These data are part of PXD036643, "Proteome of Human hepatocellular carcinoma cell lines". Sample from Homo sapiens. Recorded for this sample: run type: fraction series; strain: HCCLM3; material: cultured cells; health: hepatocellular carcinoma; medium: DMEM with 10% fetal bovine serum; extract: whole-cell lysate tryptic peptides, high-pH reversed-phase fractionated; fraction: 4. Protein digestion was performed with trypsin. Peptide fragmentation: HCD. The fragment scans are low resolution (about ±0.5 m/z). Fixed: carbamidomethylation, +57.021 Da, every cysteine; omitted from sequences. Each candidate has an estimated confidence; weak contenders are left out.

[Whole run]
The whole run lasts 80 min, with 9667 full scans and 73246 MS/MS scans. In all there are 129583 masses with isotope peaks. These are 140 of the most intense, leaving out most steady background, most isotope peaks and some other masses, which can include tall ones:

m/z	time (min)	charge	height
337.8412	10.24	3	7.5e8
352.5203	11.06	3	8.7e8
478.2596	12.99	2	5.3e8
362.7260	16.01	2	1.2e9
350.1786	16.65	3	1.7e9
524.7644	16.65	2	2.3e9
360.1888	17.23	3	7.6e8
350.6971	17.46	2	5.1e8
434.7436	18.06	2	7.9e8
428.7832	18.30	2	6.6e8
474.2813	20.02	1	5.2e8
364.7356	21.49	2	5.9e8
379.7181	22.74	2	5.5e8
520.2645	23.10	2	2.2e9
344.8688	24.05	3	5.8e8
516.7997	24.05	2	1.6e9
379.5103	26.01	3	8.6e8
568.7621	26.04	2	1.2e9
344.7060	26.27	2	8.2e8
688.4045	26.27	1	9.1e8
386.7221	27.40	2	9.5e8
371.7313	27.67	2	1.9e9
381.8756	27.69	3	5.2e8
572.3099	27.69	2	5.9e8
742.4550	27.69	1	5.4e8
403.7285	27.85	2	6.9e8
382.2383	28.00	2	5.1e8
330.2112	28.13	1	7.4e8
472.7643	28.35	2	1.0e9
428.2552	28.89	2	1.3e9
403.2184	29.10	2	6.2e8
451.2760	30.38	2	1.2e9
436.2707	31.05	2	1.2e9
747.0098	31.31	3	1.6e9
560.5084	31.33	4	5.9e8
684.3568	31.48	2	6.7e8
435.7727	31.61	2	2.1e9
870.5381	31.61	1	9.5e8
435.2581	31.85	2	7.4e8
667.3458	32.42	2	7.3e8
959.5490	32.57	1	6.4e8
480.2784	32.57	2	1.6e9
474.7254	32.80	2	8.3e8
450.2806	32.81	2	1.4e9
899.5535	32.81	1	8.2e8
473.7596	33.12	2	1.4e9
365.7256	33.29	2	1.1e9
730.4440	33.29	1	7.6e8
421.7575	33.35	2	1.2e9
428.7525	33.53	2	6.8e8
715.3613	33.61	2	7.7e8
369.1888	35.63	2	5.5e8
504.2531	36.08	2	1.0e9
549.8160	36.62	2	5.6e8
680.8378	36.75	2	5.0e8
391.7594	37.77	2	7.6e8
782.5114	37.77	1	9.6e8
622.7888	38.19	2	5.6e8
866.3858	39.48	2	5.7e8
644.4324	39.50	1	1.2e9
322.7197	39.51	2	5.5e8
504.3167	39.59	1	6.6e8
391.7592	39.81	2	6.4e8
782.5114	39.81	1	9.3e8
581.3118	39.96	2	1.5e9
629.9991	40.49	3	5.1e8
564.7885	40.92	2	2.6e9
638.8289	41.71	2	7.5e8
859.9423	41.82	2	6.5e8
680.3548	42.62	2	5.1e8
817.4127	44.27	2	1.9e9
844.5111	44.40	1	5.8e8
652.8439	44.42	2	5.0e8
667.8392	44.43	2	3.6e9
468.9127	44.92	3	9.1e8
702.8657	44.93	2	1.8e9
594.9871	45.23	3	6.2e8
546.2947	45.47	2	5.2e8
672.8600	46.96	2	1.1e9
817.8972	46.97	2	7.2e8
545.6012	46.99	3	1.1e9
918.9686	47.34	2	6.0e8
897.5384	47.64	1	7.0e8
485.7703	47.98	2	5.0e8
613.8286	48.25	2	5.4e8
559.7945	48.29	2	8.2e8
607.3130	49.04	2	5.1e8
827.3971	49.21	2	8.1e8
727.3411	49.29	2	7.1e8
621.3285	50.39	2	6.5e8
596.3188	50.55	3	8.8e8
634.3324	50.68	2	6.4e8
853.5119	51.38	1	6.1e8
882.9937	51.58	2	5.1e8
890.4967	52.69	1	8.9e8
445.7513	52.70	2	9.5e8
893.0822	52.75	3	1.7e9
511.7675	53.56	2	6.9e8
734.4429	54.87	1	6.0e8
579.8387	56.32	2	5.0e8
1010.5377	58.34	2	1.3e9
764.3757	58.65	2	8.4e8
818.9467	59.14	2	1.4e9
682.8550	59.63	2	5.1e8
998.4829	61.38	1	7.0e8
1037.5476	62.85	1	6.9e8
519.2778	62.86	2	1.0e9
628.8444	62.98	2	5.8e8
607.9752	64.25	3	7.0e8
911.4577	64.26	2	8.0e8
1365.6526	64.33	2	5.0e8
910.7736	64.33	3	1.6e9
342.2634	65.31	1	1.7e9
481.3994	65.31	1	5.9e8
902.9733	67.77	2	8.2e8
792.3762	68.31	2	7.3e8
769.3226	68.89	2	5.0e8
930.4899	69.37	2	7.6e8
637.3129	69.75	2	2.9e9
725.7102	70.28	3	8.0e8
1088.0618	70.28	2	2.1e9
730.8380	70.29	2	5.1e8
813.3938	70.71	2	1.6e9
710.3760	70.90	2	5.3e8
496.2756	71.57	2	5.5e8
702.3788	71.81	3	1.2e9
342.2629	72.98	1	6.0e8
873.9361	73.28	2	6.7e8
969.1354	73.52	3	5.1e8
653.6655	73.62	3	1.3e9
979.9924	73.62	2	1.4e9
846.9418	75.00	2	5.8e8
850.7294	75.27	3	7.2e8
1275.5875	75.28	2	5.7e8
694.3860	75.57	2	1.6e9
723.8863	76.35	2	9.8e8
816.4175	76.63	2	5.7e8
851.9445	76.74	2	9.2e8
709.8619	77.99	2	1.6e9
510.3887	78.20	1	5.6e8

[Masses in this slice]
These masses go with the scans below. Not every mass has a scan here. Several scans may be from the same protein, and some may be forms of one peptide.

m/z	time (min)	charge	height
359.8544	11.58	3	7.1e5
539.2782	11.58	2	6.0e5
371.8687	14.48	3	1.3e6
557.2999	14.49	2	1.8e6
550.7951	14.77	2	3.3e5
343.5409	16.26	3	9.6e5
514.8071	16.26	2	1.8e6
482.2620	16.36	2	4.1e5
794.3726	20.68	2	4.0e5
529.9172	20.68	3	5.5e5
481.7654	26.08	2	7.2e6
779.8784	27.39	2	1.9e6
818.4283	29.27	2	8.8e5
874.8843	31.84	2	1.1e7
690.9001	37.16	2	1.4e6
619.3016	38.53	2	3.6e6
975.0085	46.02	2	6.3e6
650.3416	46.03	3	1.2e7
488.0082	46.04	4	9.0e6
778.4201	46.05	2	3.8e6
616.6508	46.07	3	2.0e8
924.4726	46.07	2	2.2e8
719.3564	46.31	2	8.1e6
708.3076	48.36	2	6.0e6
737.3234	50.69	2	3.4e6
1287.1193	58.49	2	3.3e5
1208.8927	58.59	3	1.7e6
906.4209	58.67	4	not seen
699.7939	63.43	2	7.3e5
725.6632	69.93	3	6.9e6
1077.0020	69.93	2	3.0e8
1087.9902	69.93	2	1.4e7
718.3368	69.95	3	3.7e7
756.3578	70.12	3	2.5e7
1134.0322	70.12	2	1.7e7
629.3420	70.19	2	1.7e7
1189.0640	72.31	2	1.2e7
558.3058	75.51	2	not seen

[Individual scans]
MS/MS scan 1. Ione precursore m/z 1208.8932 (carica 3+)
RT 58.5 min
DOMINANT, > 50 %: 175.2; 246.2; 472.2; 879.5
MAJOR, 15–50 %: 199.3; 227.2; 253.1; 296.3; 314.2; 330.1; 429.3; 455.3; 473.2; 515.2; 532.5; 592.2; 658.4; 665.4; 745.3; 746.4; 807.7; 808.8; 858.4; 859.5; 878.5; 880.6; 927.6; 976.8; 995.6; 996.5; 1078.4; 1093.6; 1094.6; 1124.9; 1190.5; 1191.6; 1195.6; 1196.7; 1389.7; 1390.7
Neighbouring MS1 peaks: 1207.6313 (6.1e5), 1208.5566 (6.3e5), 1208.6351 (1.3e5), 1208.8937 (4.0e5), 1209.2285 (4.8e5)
Peaks accounted for: 175.2: y1 | 199.3: a2 | 227.2: b2 | 246.2: y2 | 314.2: b3 | 330.1: y6^2+ | 455.3: y4-NH3 | 472.2: y4 | 473.2: y4 M+1 | 658.4: y6 | 665.4: b6 | 745.3: y7 | 746.4: y7 M+1 | 807.7: y23^3+ | 858.4: y8 | 859.5: y8 M+1 | 927.6: b8 | 995.6: y9 | 1124.9: y21^2+ | 1195.6: y11 | 1196.7: y11 M+1 | 1389.7: y13
Proposed sequence: LLSVHDFDFEGDSDDSTQPQGHSLHLSSVPEAR selected as M+2
Confidence: 0.90
Protein: Melanophilin (MLPH, Q9BV36)

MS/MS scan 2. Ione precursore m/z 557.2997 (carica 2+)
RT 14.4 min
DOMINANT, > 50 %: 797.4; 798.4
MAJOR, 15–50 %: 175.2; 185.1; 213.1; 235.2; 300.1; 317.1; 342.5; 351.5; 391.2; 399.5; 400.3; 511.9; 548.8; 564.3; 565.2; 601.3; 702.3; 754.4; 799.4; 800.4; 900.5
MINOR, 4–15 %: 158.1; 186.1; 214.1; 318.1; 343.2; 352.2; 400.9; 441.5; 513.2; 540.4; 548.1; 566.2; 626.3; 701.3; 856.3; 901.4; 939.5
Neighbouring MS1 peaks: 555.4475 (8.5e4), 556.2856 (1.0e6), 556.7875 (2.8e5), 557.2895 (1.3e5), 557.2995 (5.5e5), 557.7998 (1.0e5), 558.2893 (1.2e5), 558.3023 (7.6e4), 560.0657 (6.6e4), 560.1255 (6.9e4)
Peaks accounted for: 158.1: y1-NH3 | 175.2: y1 | 300.1: b2-NH3 | 317.1: b2 | 399.5: y7^2+ | 441.5: b7^2+ | 601.3: y5 | 626.3: b5 | 754.4: b6 | 797.4: y7 | 798.4: y7 M+1 | 939.5: b8
Proposed sequence: CRPVLQQGR
Confidence: 0.99
Protein: Clathrin heavy chain 1 (CLTC, Q00610)

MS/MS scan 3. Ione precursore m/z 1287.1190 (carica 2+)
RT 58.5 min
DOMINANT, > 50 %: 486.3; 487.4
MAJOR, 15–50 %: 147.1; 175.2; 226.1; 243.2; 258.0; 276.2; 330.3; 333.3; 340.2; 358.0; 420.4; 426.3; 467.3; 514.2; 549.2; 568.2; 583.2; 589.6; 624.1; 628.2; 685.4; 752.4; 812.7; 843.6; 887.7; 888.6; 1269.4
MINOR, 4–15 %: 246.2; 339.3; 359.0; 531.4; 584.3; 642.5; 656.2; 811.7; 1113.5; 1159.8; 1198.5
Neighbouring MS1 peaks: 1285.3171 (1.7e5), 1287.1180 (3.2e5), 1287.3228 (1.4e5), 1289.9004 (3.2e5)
Peaks accounted for: 147.1: y1 | 243.2: b2 | 246.2: y2 | 330.3: a3 | 333.3: y3 | 340.2: b3-H2O | 358.0: b3 | 420.4: y4 | 531.4: y5-H2O | 549.2: y5 | 583.2: b5
Proposed sequence: IEDPQIQAHWSNINDVYESSVK selected as M+1
Confidence: 0.90
Protein: Mediator of RNA polymerase II transcription subunit 17 (MED17, Q9NVC6)

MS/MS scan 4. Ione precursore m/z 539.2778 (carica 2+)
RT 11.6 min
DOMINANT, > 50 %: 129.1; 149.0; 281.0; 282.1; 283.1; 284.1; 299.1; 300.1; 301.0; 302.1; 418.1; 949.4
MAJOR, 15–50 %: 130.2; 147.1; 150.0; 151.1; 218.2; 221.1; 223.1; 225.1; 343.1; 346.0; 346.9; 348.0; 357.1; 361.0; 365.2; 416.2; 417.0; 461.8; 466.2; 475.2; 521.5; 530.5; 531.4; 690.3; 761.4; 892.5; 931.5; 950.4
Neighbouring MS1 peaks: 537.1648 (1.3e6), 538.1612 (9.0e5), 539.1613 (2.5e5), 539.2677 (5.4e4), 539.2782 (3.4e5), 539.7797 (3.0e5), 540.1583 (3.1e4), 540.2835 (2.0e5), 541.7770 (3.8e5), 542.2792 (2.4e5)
Peaks accounted for: 129.1: y1-H2O | 147.1: y1 | 218.2: y2 | 299.1: b3-H2O | 300.1: b3-NH3 | 346.0: y6^2+ | 365.2: y3 | 466.2: y4 | 475.2: b5 | 530.5: precursor-H2O^2+ | 690.3: y6 | 761.4: y7 | 892.5: y8 | 931.5: b9 | 949.4: y9 | 950.4: y9 M+1
Proposed sequence: KGMASHTFAK
Confidence: 0.99
Protein: Melanophilin (MLPH, Q9BV36)

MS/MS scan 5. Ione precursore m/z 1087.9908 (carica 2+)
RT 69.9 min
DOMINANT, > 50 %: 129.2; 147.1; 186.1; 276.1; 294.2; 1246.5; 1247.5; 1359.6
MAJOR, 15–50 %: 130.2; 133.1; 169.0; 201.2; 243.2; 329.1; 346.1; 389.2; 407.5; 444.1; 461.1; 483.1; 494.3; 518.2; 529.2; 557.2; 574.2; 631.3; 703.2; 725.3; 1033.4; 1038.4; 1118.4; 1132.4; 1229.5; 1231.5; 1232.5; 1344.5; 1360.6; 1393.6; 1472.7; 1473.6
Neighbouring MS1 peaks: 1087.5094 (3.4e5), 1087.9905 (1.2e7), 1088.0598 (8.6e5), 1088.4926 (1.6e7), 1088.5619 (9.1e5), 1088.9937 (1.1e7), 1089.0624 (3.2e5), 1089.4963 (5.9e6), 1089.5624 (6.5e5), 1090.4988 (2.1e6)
Peaks accounted for: 129.2: y1-H2O | 147.1: y1 | 169.0: b2-NH3 | 186.1: b2 | 276.1: y2-H2O | 294.2: y2 | 329.1: b3-NH3 | 346.1: b3 | 389.2: y3-H2O | 444.1: b4-NH3 | 461.1: b4 | 494.3: y4 | 557.2: b5-NH3 | 574.2: b5 | 703.2: b6 | 1033.4: y8 | 1132.4: y9 | 1229.5: y10-NH3 | 1246.5: y10 | 1247.5: y10 M+1 | 1359.6: y11 | 1360.6: y11 M+1 | 1472.7: y12 | 1473.6: y12 M+1
Proposed sequence: GQCDLELINVCNENSLFK with a sodium ion in place of a proton (+21.982 Da); the site is not settled
Confidence: 0.90
Protein: Clathrin heavy chain 1 (CLTC, Q00610)

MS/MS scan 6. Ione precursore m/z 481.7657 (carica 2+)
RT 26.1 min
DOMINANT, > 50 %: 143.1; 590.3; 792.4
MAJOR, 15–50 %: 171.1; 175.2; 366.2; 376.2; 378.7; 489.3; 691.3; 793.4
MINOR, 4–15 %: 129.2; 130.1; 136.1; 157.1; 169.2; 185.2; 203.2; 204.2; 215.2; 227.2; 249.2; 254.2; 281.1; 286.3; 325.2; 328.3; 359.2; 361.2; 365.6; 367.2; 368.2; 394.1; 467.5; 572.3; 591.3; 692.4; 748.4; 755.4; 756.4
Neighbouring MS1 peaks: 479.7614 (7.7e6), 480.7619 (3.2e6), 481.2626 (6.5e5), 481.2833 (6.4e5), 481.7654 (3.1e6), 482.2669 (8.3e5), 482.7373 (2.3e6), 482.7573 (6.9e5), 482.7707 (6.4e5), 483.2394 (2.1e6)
Peaks accounted for: 143.1: a2 | 157.1: y1-H2O | 171.1: b2 | 175.2: y1 | 254.2: b3-H2O | 359.2: y3-NH3 | 376.2: y3 | 489.3: y4 | 572.3: y5-H2O | 590.3: y5 | 591.3: y5 M+1 | 691.3: y6 | 692.4: y6 M+1 | 792.4: y7 | 793.4: y7 M+1
Proposed sequence: GITTTLNSR
Confidence: 0.99
Protein: DNA replication licensing factor MCM5 (MCM5, P33992)

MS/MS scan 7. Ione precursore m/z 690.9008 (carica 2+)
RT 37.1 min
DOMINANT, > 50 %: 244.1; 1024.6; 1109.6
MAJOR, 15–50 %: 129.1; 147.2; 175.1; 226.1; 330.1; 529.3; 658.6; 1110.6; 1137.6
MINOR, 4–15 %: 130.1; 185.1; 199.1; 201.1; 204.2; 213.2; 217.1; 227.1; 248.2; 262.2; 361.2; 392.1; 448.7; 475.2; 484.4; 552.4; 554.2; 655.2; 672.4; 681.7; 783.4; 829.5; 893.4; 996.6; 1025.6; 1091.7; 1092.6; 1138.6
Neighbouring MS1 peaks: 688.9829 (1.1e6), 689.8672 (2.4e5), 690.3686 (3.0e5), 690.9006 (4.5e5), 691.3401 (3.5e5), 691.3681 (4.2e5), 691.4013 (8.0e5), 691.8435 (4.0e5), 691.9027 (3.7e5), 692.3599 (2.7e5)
Peaks accounted for: 129.1: y1-H2O | 147.2: y1 | 226.1: y2-H2O | 244.1: y2 | 392.1: b6^2+ | 484.4: b8^2+ | 655.2: b5 | 681.7: precursor-H2O^2+ | 783.4: b6 | 996.6: a9 | 1024.6: b9 | 1025.6: b9 M+1 | 1109.6: a10 | 1137.6: b10 | 1138.6: b10 M+1
Proposed sequence: QRLEQQLAGIPK
Confidence: 0.98
Protein: ATP-binding cassette sub-family D member 1 (ABCD1, P33897)

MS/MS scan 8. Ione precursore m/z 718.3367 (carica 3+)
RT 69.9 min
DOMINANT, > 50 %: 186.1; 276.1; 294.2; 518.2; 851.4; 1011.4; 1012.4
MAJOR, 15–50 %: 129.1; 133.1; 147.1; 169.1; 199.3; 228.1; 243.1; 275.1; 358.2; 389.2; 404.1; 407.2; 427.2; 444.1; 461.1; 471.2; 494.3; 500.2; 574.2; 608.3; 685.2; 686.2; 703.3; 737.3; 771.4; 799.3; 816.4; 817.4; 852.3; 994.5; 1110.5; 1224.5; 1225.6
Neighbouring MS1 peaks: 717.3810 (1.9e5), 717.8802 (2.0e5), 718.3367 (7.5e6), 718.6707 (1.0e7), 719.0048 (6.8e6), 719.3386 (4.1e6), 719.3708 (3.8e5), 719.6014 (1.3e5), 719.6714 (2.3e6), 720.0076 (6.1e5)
Relative to scan 5, this peptide measures about 21.98 Da lighter. Recurring here: scan 5's b2, b4, b5, b6, y1, y2 and y4. Moved by the same mass: scan 5's y8 to 1011.4, y9 to 1110.5, y10 to 1224.5.
Peaks accounted for: 129.1: y1-H2O | 147.1: y1 | 169.1: b2-NH3 | 186.1: b2 | 276.1: y2-H2O | 294.2: y2 | 389.2: y3-H2O | 407.2: y3 | 444.1: b4-NH3 | 461.1: b4 | 494.3: y4 | 574.2: b5 | 608.3: y5 | 685.2: b6-H2O | 686.2: b6-NH3 | 703.3: b6 | 737.3: y6 | 799.3: b7-NH3 | 816.4: b7 | 817.4: b7 M+1 | 851.4: y7 | 852.3: y7 M+1 | 994.5: y8-NH3 | 1011.4: y8 | 1012.4: y8 M+1 | 1110.5: y9 | 1224.5: y10 | 1225.6: y10 M+1
Proposed sequence: GQCDLELINVCNENSLFK
Confidence: 0.99
Protein: Clathrin heavy chain 1 (CLTC, Q00610)

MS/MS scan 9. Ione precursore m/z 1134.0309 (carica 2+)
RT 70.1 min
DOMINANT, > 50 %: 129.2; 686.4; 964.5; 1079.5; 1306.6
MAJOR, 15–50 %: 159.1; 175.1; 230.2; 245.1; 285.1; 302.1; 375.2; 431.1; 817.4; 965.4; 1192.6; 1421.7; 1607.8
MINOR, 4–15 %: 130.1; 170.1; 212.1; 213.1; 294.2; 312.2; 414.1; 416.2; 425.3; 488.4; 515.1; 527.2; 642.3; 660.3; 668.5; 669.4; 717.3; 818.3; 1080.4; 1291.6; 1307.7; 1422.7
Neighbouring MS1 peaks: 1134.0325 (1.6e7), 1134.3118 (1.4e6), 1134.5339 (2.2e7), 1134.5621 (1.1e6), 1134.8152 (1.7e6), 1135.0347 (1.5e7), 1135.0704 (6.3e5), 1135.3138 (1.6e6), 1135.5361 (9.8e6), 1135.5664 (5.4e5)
Peaks accounted for: 175.1: y1 | 245.1: y2-NH3 | 285.1: b2-NH3 | 302.1: b2 | 375.2: y3 | 414.1: b3-NH3 | 431.1: b3 | 488.4: y4 | 642.3: b5-H2O | 660.3: b5 | 668.5: y6-H2O | 669.4: y6-NH3 | 686.4: y6 | 717.3: b6 | 817.4: y7 | 964.5: y8 | 965.4: y8 M+1 | 1079.5: y9 | 1080.4: y9 M+1 | 1192.6: y10 | 1306.6: y11 | 1307.7: y11 M+1 | 1421.7: y12 | 1422.7: y12 M+1 | 1607.8: y14
Proposed sequence: WDETKGEDNIDFMPTILSR
Confidence: 0.99
Protein: DNA replication licensing factor MCM5 (MCM5, P33992)

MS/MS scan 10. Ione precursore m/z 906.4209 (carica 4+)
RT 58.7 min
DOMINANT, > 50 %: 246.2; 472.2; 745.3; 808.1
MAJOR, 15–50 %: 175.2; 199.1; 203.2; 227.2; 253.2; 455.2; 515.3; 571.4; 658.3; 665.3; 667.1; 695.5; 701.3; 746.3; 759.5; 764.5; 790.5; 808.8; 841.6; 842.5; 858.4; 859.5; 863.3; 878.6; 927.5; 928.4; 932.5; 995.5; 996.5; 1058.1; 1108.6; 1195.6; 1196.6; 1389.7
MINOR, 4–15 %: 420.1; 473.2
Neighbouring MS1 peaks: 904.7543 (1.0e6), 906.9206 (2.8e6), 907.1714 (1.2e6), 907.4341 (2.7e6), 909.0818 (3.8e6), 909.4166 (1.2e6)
Peaks accounted for: 175.2: y1 | 227.2: b2 | 246.2: y2 | 455.2: y4-NH3 | 472.2: y4 | 473.2: y4 M+1 | 571.4: y5 | 658.3: y6 | 665.3: b6 | 667.1: y12^2+ | 695.5: y13^2+ | 745.3: y7 | 746.3: y7 M+1 | 759.5: y14^2+ | 808.1: y15^2+ | 858.4: y8 | 859.5: y8 M+1 | 927.5: b8 | 928.4: b8 M+1 | 995.5: y9 | 996.5: y9 M+1 | 1108.6: y10 | 1195.6: y11 | 1196.6: y11 M+1 | 1389.7: y13
Proposed sequence: LLSVHDFDFEGDSDDSTQPQGHSLHLSSVPEAR
Confidence: 0.99
Protein: Melanophilin (MLPH, Q9BV36)

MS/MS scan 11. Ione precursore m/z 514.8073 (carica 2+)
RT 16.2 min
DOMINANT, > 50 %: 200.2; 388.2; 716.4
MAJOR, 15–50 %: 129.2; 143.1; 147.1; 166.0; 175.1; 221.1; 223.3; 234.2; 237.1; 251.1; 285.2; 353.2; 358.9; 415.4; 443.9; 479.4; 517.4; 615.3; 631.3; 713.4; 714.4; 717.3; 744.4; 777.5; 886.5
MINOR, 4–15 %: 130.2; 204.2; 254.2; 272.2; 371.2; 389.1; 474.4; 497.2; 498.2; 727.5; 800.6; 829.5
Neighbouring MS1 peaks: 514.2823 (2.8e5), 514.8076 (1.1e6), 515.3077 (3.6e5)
Peaks accounted for: 143.1: b2 | 147.1: y1 | 200.2: b3 | 204.2: y2 | 285.2: a4 | 358.9: y7^2+ | 371.2: y4-NH3 | 388.2: y4 | 389.1: y4 M+1 | 415.4: y8^2+ | 443.9: y9^2+ | 479.4: y10^2+ | 615.3: y6 | 716.4: y7 | 717.3: y7 M+1 | 829.5: y8 | 886.5: y9
Proposed sequence: AAGLTVKPSGK
Confidence: 0.99
Protein: Melanophilin (MLPH, Q9BV36)

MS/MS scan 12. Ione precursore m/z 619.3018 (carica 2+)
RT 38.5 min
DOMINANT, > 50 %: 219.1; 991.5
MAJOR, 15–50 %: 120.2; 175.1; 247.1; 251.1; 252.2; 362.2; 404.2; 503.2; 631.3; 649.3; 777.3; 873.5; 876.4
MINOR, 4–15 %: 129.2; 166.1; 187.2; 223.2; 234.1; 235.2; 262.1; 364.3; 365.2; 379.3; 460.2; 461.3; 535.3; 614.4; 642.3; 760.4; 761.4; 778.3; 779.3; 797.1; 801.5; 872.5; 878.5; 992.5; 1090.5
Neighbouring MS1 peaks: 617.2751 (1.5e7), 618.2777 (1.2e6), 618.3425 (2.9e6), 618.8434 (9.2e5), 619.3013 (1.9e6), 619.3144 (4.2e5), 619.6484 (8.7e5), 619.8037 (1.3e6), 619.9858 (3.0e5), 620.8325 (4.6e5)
Peaks accounted for: 175.1: y1 | 219.1: a2 | 247.1: b2 | 262.1: y2 | 362.2: b3 | 461.3: b4 | 535.3: y4 | 631.3: y5-H2O | 649.3: y5 | 777.3: y6 | 778.3: y6 M+1 | 876.4: y7 | 991.5: y8 | 992.5: y8 M+1 | 1090.5: y9
Proposed sequence: FVDVQNCISR
Confidence: 0.99
Protein: Inositol 1,4,5-trisphosphate-gated calcium channel ITPR3 (ITPR3, Q14573)

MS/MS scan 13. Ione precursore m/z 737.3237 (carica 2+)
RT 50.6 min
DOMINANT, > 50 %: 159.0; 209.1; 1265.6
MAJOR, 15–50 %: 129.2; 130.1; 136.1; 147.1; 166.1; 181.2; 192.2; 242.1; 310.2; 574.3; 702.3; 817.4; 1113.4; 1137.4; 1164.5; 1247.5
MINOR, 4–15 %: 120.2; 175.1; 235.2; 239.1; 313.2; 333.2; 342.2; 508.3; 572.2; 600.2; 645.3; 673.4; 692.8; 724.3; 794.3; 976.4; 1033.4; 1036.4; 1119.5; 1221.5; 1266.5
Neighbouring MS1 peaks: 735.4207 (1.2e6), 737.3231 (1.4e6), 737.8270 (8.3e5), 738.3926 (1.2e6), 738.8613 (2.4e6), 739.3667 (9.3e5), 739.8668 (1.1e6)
Peaks accounted for: 129.2: y1-H2O | 147.1: y1 | 159.0: immonium W | 181.2: a2 | 209.1: b2 | 310.2: b3 | 333.2: y2 | 508.3: y8-H2O^2+ | 692.8: y11-H2O^2+ | 794.3: b7 | 817.4: y6 | 976.4: b9-H2O | 1033.4: y8 | 1164.5: y9 | 1247.5: y10-H2O | 1265.6: y10 | 1266.5: y10 M+1
Proposed sequence: AHTMTDDVTFWK + a sodium ion in place of a proton (+21.982 Da) (site open)
Confidence: 0.90
Protein: Clathrin heavy chain 1 (CLTC, Q00610)

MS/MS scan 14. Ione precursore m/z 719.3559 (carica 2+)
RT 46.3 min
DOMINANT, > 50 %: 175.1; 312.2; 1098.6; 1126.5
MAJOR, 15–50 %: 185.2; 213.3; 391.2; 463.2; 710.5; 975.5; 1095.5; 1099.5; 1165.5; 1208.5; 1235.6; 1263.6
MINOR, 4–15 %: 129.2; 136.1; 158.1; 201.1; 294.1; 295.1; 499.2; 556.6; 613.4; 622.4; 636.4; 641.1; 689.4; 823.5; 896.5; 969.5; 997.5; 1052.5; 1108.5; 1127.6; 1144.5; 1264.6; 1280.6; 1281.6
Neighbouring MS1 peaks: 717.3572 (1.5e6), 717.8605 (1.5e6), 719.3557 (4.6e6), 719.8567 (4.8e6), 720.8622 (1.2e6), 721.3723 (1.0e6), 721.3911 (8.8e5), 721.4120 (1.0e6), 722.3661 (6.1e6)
Peaks accounted for: 158.1: y1-NH3 | 175.1: y1 | 185.2: a2 | 213.3: b2 | 294.1: y2-H2O | 295.1: y2-NH3 | 312.2: y2 | 463.2: b4 | 613.4: y10^2+ | 636.4: a6 | 710.5: precursor-H2O^2+ | 969.5: a9 | 975.5: y8 | 997.5: b9 | 1095.5: y9-NH3 | 1098.6: a10 | 1108.5: b10-H2O | 1126.5: b10 | 1127.6: b10 M+1 | 1208.5: y10-NH3 | 1263.6: b11 | 1264.6: b11 M+1
Proposed sequence: IVLDNSVFSEHR with a sodium ion in place of a proton (+21.982 Da); the site is not settled
Confidence: 0.90
Protein: Clathrin heavy chain 1 (CLTC, Q00610) (or a close relative)

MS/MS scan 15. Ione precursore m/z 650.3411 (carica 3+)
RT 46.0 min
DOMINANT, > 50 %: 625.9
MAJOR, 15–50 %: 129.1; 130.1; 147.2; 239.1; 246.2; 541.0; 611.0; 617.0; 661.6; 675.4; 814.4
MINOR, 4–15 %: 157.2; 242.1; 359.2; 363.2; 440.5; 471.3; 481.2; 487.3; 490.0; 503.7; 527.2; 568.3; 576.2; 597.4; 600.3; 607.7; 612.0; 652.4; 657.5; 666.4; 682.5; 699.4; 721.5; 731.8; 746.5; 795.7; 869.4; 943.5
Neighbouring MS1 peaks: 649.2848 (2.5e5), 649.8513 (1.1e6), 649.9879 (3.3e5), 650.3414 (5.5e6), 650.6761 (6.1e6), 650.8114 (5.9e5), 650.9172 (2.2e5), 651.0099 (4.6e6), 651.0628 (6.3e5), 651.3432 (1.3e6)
Peaks accounted for: 129.1: a2 or y1-H2O | 147.2: y1 | 157.2: b2 | 242.1: a3 | 246.2: y2 | 359.2: y3 | 487.3: y4 | 503.7: b9^2+ | 527.2: y13^3+ | 541.0: y9^2+ | 568.3: b10^2+ | 600.3: y5 | 617.0: b11-H2O^2+ | 625.9: b11^2+ | 666.4: b12-H2O^2+ | 675.4: b12^2+ | 699.4: y6 | 721.5: y12^2+ | 731.8: b13^2+ | 795.7: b14^2+ | 814.4: y7 | 869.4: b8 | 943.5: y8
Proposed sequence: VGLTHTMEHEDVIQIVK
Confidence: 0.99
Protein: Developmentally-regulated GTP-binding protein 2 (DRG2, P55039)

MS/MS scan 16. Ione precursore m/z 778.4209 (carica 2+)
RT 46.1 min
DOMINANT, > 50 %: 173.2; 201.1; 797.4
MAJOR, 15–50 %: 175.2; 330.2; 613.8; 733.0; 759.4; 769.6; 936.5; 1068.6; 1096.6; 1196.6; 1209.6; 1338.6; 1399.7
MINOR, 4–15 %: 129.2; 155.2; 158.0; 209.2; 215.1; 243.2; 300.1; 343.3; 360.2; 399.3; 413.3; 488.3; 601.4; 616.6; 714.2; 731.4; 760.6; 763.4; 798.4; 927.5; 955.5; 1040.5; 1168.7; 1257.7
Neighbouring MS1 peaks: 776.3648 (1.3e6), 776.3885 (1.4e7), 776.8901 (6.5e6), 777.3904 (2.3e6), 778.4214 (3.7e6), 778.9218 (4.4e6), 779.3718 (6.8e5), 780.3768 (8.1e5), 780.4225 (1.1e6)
Compared with scan 2, the neutral mass is about 442.24 Da heavier. The peaks in common include scan 2's y1, y5, y7 and y7^2+. Moved by the same mass: scan 2's b2 to 759.4 (b6 here), b5 to 1068.6 (b9 here), b6 to 1196.6 (b10 here).
Peaks accounted for: 158.0: y1-NH3 | 173.2: a2 | 175.2: y1 | 201.1: b2 | 215.1: y2-NH3 | 330.2: b3 | 360.2: y3 | 399.3: y7^2+ | 488.3: y4 | 601.4: y5 | 613.8: y10^2+ | 731.4: a6 | 759.4: b6 | 769.6: precursor-H2O^2+ | 797.4: y7 | 798.4: y7 M+1 | 927.5: a8 | 936.5: y8-NH3 | 955.5: b8 | 1068.6: b9 | 1096.6: y9-NH3 | 1168.7: a10 | 1196.6: b10 | 1209.6: y10-NH3
Proposed sequence: SLELCRPVLQQGR
Confidence: 0.99
Protein: Clathrin heavy chain 1 (CLTC, Q00610)

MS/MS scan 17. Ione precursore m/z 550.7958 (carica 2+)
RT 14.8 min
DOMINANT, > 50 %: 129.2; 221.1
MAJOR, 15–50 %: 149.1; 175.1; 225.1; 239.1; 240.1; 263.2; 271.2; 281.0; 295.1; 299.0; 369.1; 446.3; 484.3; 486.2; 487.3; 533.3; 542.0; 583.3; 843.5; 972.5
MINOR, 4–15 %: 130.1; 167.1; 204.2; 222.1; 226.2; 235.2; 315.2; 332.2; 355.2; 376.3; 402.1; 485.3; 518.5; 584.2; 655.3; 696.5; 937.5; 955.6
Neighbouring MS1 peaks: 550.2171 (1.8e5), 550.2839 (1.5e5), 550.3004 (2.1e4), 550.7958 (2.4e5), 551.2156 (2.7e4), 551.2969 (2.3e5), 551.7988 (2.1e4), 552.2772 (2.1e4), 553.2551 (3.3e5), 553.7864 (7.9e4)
Peaks accounted for: 129.2: y1-H2O | 204.2: y2 | 315.2: y3-NH3 | 332.2: y3 | 446.3: y4 | 518.5: b4 | 542.0: precursor-H2O^2+ | 583.3: y5 | 584.2: y5 M+1 | 655.3: b5 | 696.5: y6 | 843.5: y7 | 937.5: b8-NH3 | 972.5: y8
Proposed sequence: KEFLHNQGK
Confidence: 0.99
Protein: Aminopeptidase B (RNPEP, Q9H4A4)

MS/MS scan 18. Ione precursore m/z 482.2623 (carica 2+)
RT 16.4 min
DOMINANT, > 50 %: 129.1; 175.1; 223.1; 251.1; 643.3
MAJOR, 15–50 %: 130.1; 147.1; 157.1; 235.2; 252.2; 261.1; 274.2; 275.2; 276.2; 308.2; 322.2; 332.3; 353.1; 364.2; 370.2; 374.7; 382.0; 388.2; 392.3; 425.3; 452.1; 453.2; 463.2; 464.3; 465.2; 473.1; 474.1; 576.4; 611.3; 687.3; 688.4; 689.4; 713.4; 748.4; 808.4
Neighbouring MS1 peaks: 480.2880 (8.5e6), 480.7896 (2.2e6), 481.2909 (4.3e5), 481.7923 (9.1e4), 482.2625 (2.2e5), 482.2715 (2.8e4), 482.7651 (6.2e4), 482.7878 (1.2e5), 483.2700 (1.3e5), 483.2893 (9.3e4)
Peaks accounted for: 129.1: y1-H2O | 147.1: y1 | 223.1: a2 | 251.1: b2 | 261.1: y2 | 332.3: y3 | 370.2: b3-H2O | 388.2: b3 | 463.2: y4 | 473.1: precursor-H2O^2+ | 576.4: y5 | 713.4: y6 | 808.4: y7-H2O
Proposed sequence: HLHLMANK
Confidence: 0.99
Protein: Threonine synthase-like 1 (THNSL1, Q8IYQ7)

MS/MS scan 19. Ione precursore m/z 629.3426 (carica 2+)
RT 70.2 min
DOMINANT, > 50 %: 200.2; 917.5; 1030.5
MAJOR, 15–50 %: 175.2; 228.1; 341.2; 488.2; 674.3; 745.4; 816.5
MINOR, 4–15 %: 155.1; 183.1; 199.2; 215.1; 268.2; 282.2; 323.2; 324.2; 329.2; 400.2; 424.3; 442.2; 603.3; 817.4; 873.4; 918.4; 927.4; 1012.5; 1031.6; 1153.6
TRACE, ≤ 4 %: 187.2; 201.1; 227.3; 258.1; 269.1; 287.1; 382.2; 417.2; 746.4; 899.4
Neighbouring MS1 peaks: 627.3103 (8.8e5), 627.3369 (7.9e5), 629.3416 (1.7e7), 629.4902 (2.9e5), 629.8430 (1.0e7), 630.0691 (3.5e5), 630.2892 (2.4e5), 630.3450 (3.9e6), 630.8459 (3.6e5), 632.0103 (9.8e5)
Peaks accounted for: 175.2: y1 | 200.2: a2 | 228.1: b2 | 287.1: y2-NH3 | 323.2: b3-H2O | 341.2: b3 | 400.2: y3-NH3 | 417.2: y3 | 424.3: b4-H2O | 442.2: b4 | 488.2: y4 | 603.3: y5 | 674.3: y6 | 745.4: y7 | 746.4: y7 M+1 | 816.5: y8 | 817.4: y8 M+1 | 899.4: y9-H2O | 917.5: y9 | 918.4: y9 M+1 | 1012.5: y10-H2O | 1030.5: y10 | 1031.6: y10 M+1
Proposed sequence: NLLTAAADAIER
Confidence: 0.99
Protein: ATP-binding cassette sub-family D member 1 (ABCD1, P33897)

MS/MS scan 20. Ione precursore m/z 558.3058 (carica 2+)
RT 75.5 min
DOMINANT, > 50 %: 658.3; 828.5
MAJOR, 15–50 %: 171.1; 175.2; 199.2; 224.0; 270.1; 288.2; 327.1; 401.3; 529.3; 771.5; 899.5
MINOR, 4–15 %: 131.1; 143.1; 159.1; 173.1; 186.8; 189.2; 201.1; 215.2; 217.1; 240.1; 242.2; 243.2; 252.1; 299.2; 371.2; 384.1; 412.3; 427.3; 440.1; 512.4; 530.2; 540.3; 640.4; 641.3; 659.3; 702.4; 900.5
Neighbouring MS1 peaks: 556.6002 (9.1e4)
Peaks accounted for: 175.2: y1 | 189.2: a2 | 199.2: b2-H2O | 217.1: b2 | 270.1: b3-H2O | 288.2: y2 | 327.1: b4-H2O | 384.1: y3-NH3 | 401.3: y3 | 440.1: b5-H2O | 512.4: y4-NH3 | 529.3: y4 | 530.2: y4 M+1 | 640.4: y5-H2O | 658.3: y5 | 659.3: y5 M+1 | 771.5: y6 | 828.5: y7 | 899.5: y8 | 900.5: y8 M+1
Proposed sequence: ESAGLEQLLR
Confidence: 0.99
Protein: Importin-4 (IPO4, Q8TEX9)

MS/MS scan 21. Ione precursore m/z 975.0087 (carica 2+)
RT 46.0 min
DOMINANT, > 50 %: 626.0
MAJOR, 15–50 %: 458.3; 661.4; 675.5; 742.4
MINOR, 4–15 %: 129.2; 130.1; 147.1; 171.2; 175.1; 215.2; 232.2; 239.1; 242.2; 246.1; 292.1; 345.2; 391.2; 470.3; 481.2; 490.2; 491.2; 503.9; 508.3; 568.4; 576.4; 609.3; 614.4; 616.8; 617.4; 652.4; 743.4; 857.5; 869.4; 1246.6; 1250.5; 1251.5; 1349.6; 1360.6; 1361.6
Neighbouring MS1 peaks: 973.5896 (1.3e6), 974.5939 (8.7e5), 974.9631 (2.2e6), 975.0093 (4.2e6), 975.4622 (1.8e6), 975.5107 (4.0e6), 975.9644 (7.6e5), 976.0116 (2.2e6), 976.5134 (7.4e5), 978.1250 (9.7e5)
Same neutral mass as scan 15, at another charge and at about the same time. Recurring here: that scan's b8, b9^2+, b10^2+, b11^2+, b12^2+, y1 and y2.
Peaks accounted for: 147.1: y1 | 242.2: a3 | 246.1: y2 | 470.3: y4-NH3 | 490.2: b5-H2O | 503.9: b9^2+ | 508.3: b5 | 568.4: b10^2+ | 609.3: b6 | 626.0: b11^2+ | 675.5: b12^2+ | 869.4: b8 | 1250.5: b11 | 1251.5: b11 M+1 | 1349.6: b12
Proposed sequence: VGLTHTMEHEDVIQIVK
Confidence: 0.99
Protein: Developmentally-regulated GTP-binding protein 2 (DRG2, P55039)

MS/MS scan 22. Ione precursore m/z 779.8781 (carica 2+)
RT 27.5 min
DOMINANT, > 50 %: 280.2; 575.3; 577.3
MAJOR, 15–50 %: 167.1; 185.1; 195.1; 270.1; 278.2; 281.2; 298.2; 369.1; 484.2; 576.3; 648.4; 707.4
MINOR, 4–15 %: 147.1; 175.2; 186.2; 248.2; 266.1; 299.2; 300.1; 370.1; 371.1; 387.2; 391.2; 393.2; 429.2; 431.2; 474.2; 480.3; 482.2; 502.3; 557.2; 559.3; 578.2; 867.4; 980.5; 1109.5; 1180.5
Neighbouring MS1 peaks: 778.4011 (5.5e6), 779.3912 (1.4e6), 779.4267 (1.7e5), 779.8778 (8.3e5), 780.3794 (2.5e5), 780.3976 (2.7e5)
Peaks accounted for: 167.1: a2 | 175.2: y1 | 195.1: b2 | 248.2: b3-H2O | 266.1: b3 | 707.4: y7 | 867.4: y8 | 980.5: y9 | 1109.5: y10 | 1180.5: y11
Proposed sequence: HGALAELCPPGGSHR
Confidence: 0.90
Protein: Melanophilin (MLPH, Q9BV36)

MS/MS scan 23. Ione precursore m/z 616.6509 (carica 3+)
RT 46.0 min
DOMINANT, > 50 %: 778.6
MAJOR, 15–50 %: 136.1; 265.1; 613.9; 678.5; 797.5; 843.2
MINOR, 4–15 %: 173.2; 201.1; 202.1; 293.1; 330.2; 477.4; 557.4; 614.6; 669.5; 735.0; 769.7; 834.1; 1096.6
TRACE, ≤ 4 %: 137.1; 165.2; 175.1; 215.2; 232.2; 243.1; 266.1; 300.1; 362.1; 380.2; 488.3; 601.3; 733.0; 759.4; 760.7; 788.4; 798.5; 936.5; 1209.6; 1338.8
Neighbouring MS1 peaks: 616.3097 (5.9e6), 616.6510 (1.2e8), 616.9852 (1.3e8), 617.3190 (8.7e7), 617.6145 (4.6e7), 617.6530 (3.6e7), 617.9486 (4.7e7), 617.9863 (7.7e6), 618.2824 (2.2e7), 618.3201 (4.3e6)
Compared with scan 16, this peptide measures about 292.10 Da heavier. The two peak together, so the shorter may have broken off the longer in the ion source. Shared peaks include that scan's y1, y4, y5, y7 and y10^2+.
Peaks accounted for: 136.1: immonium Y | 175.1: y1 | 215.2: y2-NH3 | 232.2: y2 | 265.1: a2 | 293.1: b2 | 362.1: b3-H2O | 380.2: b3 | 477.4: y8^2+ | 488.3: y4 | 557.4: y9^2+ | 601.3: y5 | 613.9: y10^2+ | 669.5: y11-H2O^2+ | 678.5: y11^2+ | 735.0: y12^2+ | 778.6: y13^2+ | 797.5: y7 | 798.5: y7 M+1 | 834.1: y14-H2O^2+ | 843.2: y14^2+ | 936.5: y8-NH3 | 1096.6: y9-NH3 | 1209.6: y10-NH3
Proposed sequence: YESLELCRPVLQQGR
Confidence: 0.99
Protein: Clathrin heavy chain 1 (CLTC, Q00610)

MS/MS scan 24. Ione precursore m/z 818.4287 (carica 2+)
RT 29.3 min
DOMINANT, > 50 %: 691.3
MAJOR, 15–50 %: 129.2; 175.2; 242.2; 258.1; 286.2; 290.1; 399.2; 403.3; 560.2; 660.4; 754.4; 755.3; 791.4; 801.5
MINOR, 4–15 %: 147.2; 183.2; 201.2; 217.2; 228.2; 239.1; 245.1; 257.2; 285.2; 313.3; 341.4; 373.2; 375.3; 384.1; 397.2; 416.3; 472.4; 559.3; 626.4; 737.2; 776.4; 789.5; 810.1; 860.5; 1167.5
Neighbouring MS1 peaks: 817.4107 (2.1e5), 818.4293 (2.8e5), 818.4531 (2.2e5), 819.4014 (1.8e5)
Peaks accounted for: 129.2: y1-H2O | 147.2: y1 | 228.2: b2 | 257.2: y2-H2O | 258.1: y2-NH3 | 313.3: a3 | 341.4: b3 | 559.3: y5 | 660.4: y6 | 754.4: y13^2+ | 776.4: b6 | 789.5: y7 | 860.5: y8 | 1167.5: y10
Proposed sequence: KVIQCFAETGQVQK
Confidence: 0.99
Protein: Clathrin heavy chain 1 (CLTC, Q00610)

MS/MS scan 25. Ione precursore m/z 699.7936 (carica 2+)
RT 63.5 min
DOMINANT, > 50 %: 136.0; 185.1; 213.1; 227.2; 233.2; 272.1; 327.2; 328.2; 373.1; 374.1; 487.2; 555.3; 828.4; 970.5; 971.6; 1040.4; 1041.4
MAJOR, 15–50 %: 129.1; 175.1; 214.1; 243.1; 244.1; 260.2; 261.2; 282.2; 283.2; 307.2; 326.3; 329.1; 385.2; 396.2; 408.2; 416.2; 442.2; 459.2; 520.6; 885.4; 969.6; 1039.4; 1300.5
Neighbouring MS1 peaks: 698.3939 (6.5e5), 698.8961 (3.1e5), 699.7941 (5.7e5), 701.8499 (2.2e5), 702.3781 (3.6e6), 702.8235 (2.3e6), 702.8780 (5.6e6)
Peaks accounted for: 129.1: y1-H2O | 272.1: b2 | 307.2: y2 | 385.2: b3 | 408.2: y3 | 555.3: y4 | 885.4: y7
Proposed sequence: [Gln->pyro-Glu]-QCLECGLFTCK
Confidence: 0.90
Protein: Melanophilin (MLPH, Q9BV36)

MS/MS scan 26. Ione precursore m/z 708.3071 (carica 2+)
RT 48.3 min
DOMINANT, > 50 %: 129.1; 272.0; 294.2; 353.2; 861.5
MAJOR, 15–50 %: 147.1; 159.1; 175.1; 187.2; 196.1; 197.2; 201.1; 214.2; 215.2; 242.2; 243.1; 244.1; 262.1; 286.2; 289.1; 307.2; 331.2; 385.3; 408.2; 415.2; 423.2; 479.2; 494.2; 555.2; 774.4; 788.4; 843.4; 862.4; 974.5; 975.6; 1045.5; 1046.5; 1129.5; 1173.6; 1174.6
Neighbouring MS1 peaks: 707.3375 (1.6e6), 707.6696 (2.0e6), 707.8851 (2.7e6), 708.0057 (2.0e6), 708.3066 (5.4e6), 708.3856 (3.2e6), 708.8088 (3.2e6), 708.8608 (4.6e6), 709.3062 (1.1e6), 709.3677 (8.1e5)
Compared with scan 25, the neutral mass is about 17.03 Da heavier. Recurring here: that scan's y2, y3 and y4. Moved by the same mass: that scan's b2 to 289.1.
Peaks accounted for: 129.1: y1-H2O | 147.1: y1 | 272.0: b2-NH3 | 289.1: b2 | 307.2: y2 | 385.3: b3-NH3 | 408.2: y3 | 555.2: y4 | 843.4: b7-H2O | 861.5: b7 | 862.4: b7 M+1
Proposed sequence: QCLECGLFTCK
Confidence: 0.99
Protein: Melanophilin (MLPH, Q9BV36)

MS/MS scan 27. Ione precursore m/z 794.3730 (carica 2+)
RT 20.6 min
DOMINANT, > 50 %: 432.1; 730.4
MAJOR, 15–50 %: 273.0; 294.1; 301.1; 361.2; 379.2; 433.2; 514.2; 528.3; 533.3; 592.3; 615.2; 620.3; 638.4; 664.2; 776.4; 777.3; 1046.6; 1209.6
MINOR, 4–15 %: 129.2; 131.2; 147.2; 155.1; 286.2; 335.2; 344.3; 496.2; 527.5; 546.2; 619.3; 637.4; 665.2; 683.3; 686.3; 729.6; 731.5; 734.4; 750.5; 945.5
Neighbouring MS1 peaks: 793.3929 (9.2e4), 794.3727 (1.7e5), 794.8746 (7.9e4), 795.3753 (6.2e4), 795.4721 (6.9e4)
Peaks accounted for: 129.2: y1-H2O | 147.2: y1 | 335.2: y3 | 361.2: b3-H2O | 379.2: b3 | 432.1: y4 | 433.2: y4 M+1 | 514.2: a4 | 528.3: b9^2+ | 533.3: y5 | 615.2: a5 | 664.2: y6 | 730.4: b6 | 731.5: b6 M+1 | 945.5: y9 | 1046.6: y10 | 1209.6: y11
Proposed sequence: LQHYTSGHMTPGMK
Confidence: 0.99
Protein: Ephrin type-B receptor 2 (EPHB2, P29323)

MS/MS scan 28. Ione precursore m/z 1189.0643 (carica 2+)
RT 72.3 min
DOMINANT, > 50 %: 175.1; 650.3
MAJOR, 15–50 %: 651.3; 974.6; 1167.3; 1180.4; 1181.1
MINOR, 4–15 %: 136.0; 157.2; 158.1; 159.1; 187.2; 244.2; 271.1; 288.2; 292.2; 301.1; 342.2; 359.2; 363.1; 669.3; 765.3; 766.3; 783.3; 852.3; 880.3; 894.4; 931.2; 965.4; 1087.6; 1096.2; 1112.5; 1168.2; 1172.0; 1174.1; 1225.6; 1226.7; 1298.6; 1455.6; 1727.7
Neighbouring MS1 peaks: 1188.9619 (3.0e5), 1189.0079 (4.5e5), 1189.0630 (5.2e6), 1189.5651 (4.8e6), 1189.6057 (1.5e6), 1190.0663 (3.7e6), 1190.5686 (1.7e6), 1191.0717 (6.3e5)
Peaks accounted for: -
Proposed sequence: not identified

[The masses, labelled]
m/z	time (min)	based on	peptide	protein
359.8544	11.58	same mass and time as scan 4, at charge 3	KGMASHTFAK	MLPH
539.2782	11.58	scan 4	KGMASHTFAK	MLPH
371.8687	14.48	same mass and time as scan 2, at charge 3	CRPVLQQGR	CLTC
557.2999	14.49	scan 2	CRPVLQQGR	CLTC
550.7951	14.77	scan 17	KEFLHNQGK	RNPEP
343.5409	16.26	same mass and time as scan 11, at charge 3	AAGLTVKPSGK	MLPH
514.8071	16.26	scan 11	AAGLTVKPSGK	MLPH
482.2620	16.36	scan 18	HLHLMANK	THNSL1
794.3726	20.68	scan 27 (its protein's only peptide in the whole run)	LQHYTSGHMTPGMK	EPHB2 (rests on one peptide)
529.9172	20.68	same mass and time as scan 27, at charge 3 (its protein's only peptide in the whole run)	LQHYTSGHMTPGMK	EPHB2 (rests on one peptide)
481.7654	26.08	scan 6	GITTTLNSR	MCM5
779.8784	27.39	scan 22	HGALAELCPPGGSHR	MLPH
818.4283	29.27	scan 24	KVIQCFAETGQVQK	CLTC
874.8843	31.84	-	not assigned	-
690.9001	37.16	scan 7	QRLEQQLAGIPK	ABCD1
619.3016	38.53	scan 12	FVDVQNCISR	ITPR3
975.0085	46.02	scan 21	VGLTHTMEHEDVIQIVK	DRG2
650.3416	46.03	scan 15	VGLTHTMEHEDVIQIVK	DRG2
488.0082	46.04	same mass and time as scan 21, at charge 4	VGLTHTMEHEDVIQIVK	DRG2
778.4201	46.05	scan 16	SLELCRPVLQQGR	CLTC
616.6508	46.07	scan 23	YESLELCRPVLQQGR	CLTC
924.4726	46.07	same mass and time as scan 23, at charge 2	YESLELCRPVLQQGR	CLTC
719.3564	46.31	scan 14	IVLDNSVFSEHR and a sodium ion in place of a proton (+21.982 Da), position not fixed by the fragments	CLTC (or a close relative)
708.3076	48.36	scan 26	QCLECGLFTCK	MLPH
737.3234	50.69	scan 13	AHTMTDDVTFWK plus a sodium ion in place of a proton (+21.982 Da), site not determined	CLTC
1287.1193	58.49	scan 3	IEDPQIQAHWSNINDVYESSVK selected as M+1	MED17
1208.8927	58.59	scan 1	LLSVHDFDFEGDSDDSTQPQGHSLHLSSVPEAR selected as M+2	MLPH
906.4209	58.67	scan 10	LLSVHDFDFEGDSDDSTQPQGHSLHLSSVPEAR	MLPH
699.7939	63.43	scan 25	[Gln->pyro-Glu]-QCLECGLFTCK	MLPH
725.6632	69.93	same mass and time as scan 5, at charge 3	GQCDLELINVCNENSLFK plus a sodium ion in place of a proton (+21.982 Da), site not determined	CLTC
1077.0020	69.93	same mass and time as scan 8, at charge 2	GQCDLELINVCNENSLFK	CLTC
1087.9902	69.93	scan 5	GQCDLELINVCNENSLFK and a sodium ion in place of a proton (+21.982 Da), position not fixed by the fragments	CLTC
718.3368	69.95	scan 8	GQCDLELINVCNENSLFK	CLTC
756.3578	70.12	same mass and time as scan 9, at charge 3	WDETKGEDNIDFMPTILSR	MCM5
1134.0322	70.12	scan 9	WDETKGEDNIDFMPTILSR	MCM5
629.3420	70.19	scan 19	NLLTAAADAIER	ABCD1
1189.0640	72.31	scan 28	not assigned	-
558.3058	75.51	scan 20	ESAGLEQLLR	IPO4

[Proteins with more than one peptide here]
- Scans 1, 4, 10, 11, 22, 25 and 26: 5 peptides of Melanophilin (MLPH, Q9BV36). These scans cover residues 80-90, 189-221, 270-284, 495-505 and 584-593 of its 600 residues.
- Scans 2, 5, 8, 13, 14, 16, 23 and 24: 7 peptides of Clathrin heavy chain 1 (CLTC, Q00610). These scans cover residues 101-112, 430-444, 487-500, 924-941 and 1011-1022 of its 1675 residues. 1 of the peptides could also come from a close relative.
- Scans 6 and 9: 2 peptides of DNA replication licensing factor MCM5 (MCM5, P33992). These scans cover residues 473-481 and 495-513 of its 734 residues.
- Scans 7 and 19: 2 peptides of ATP-binding cassette sub-family D member 1 (ABCD1, P33897). These scans cover residues 390-401 and 697-708 of its 745 residues.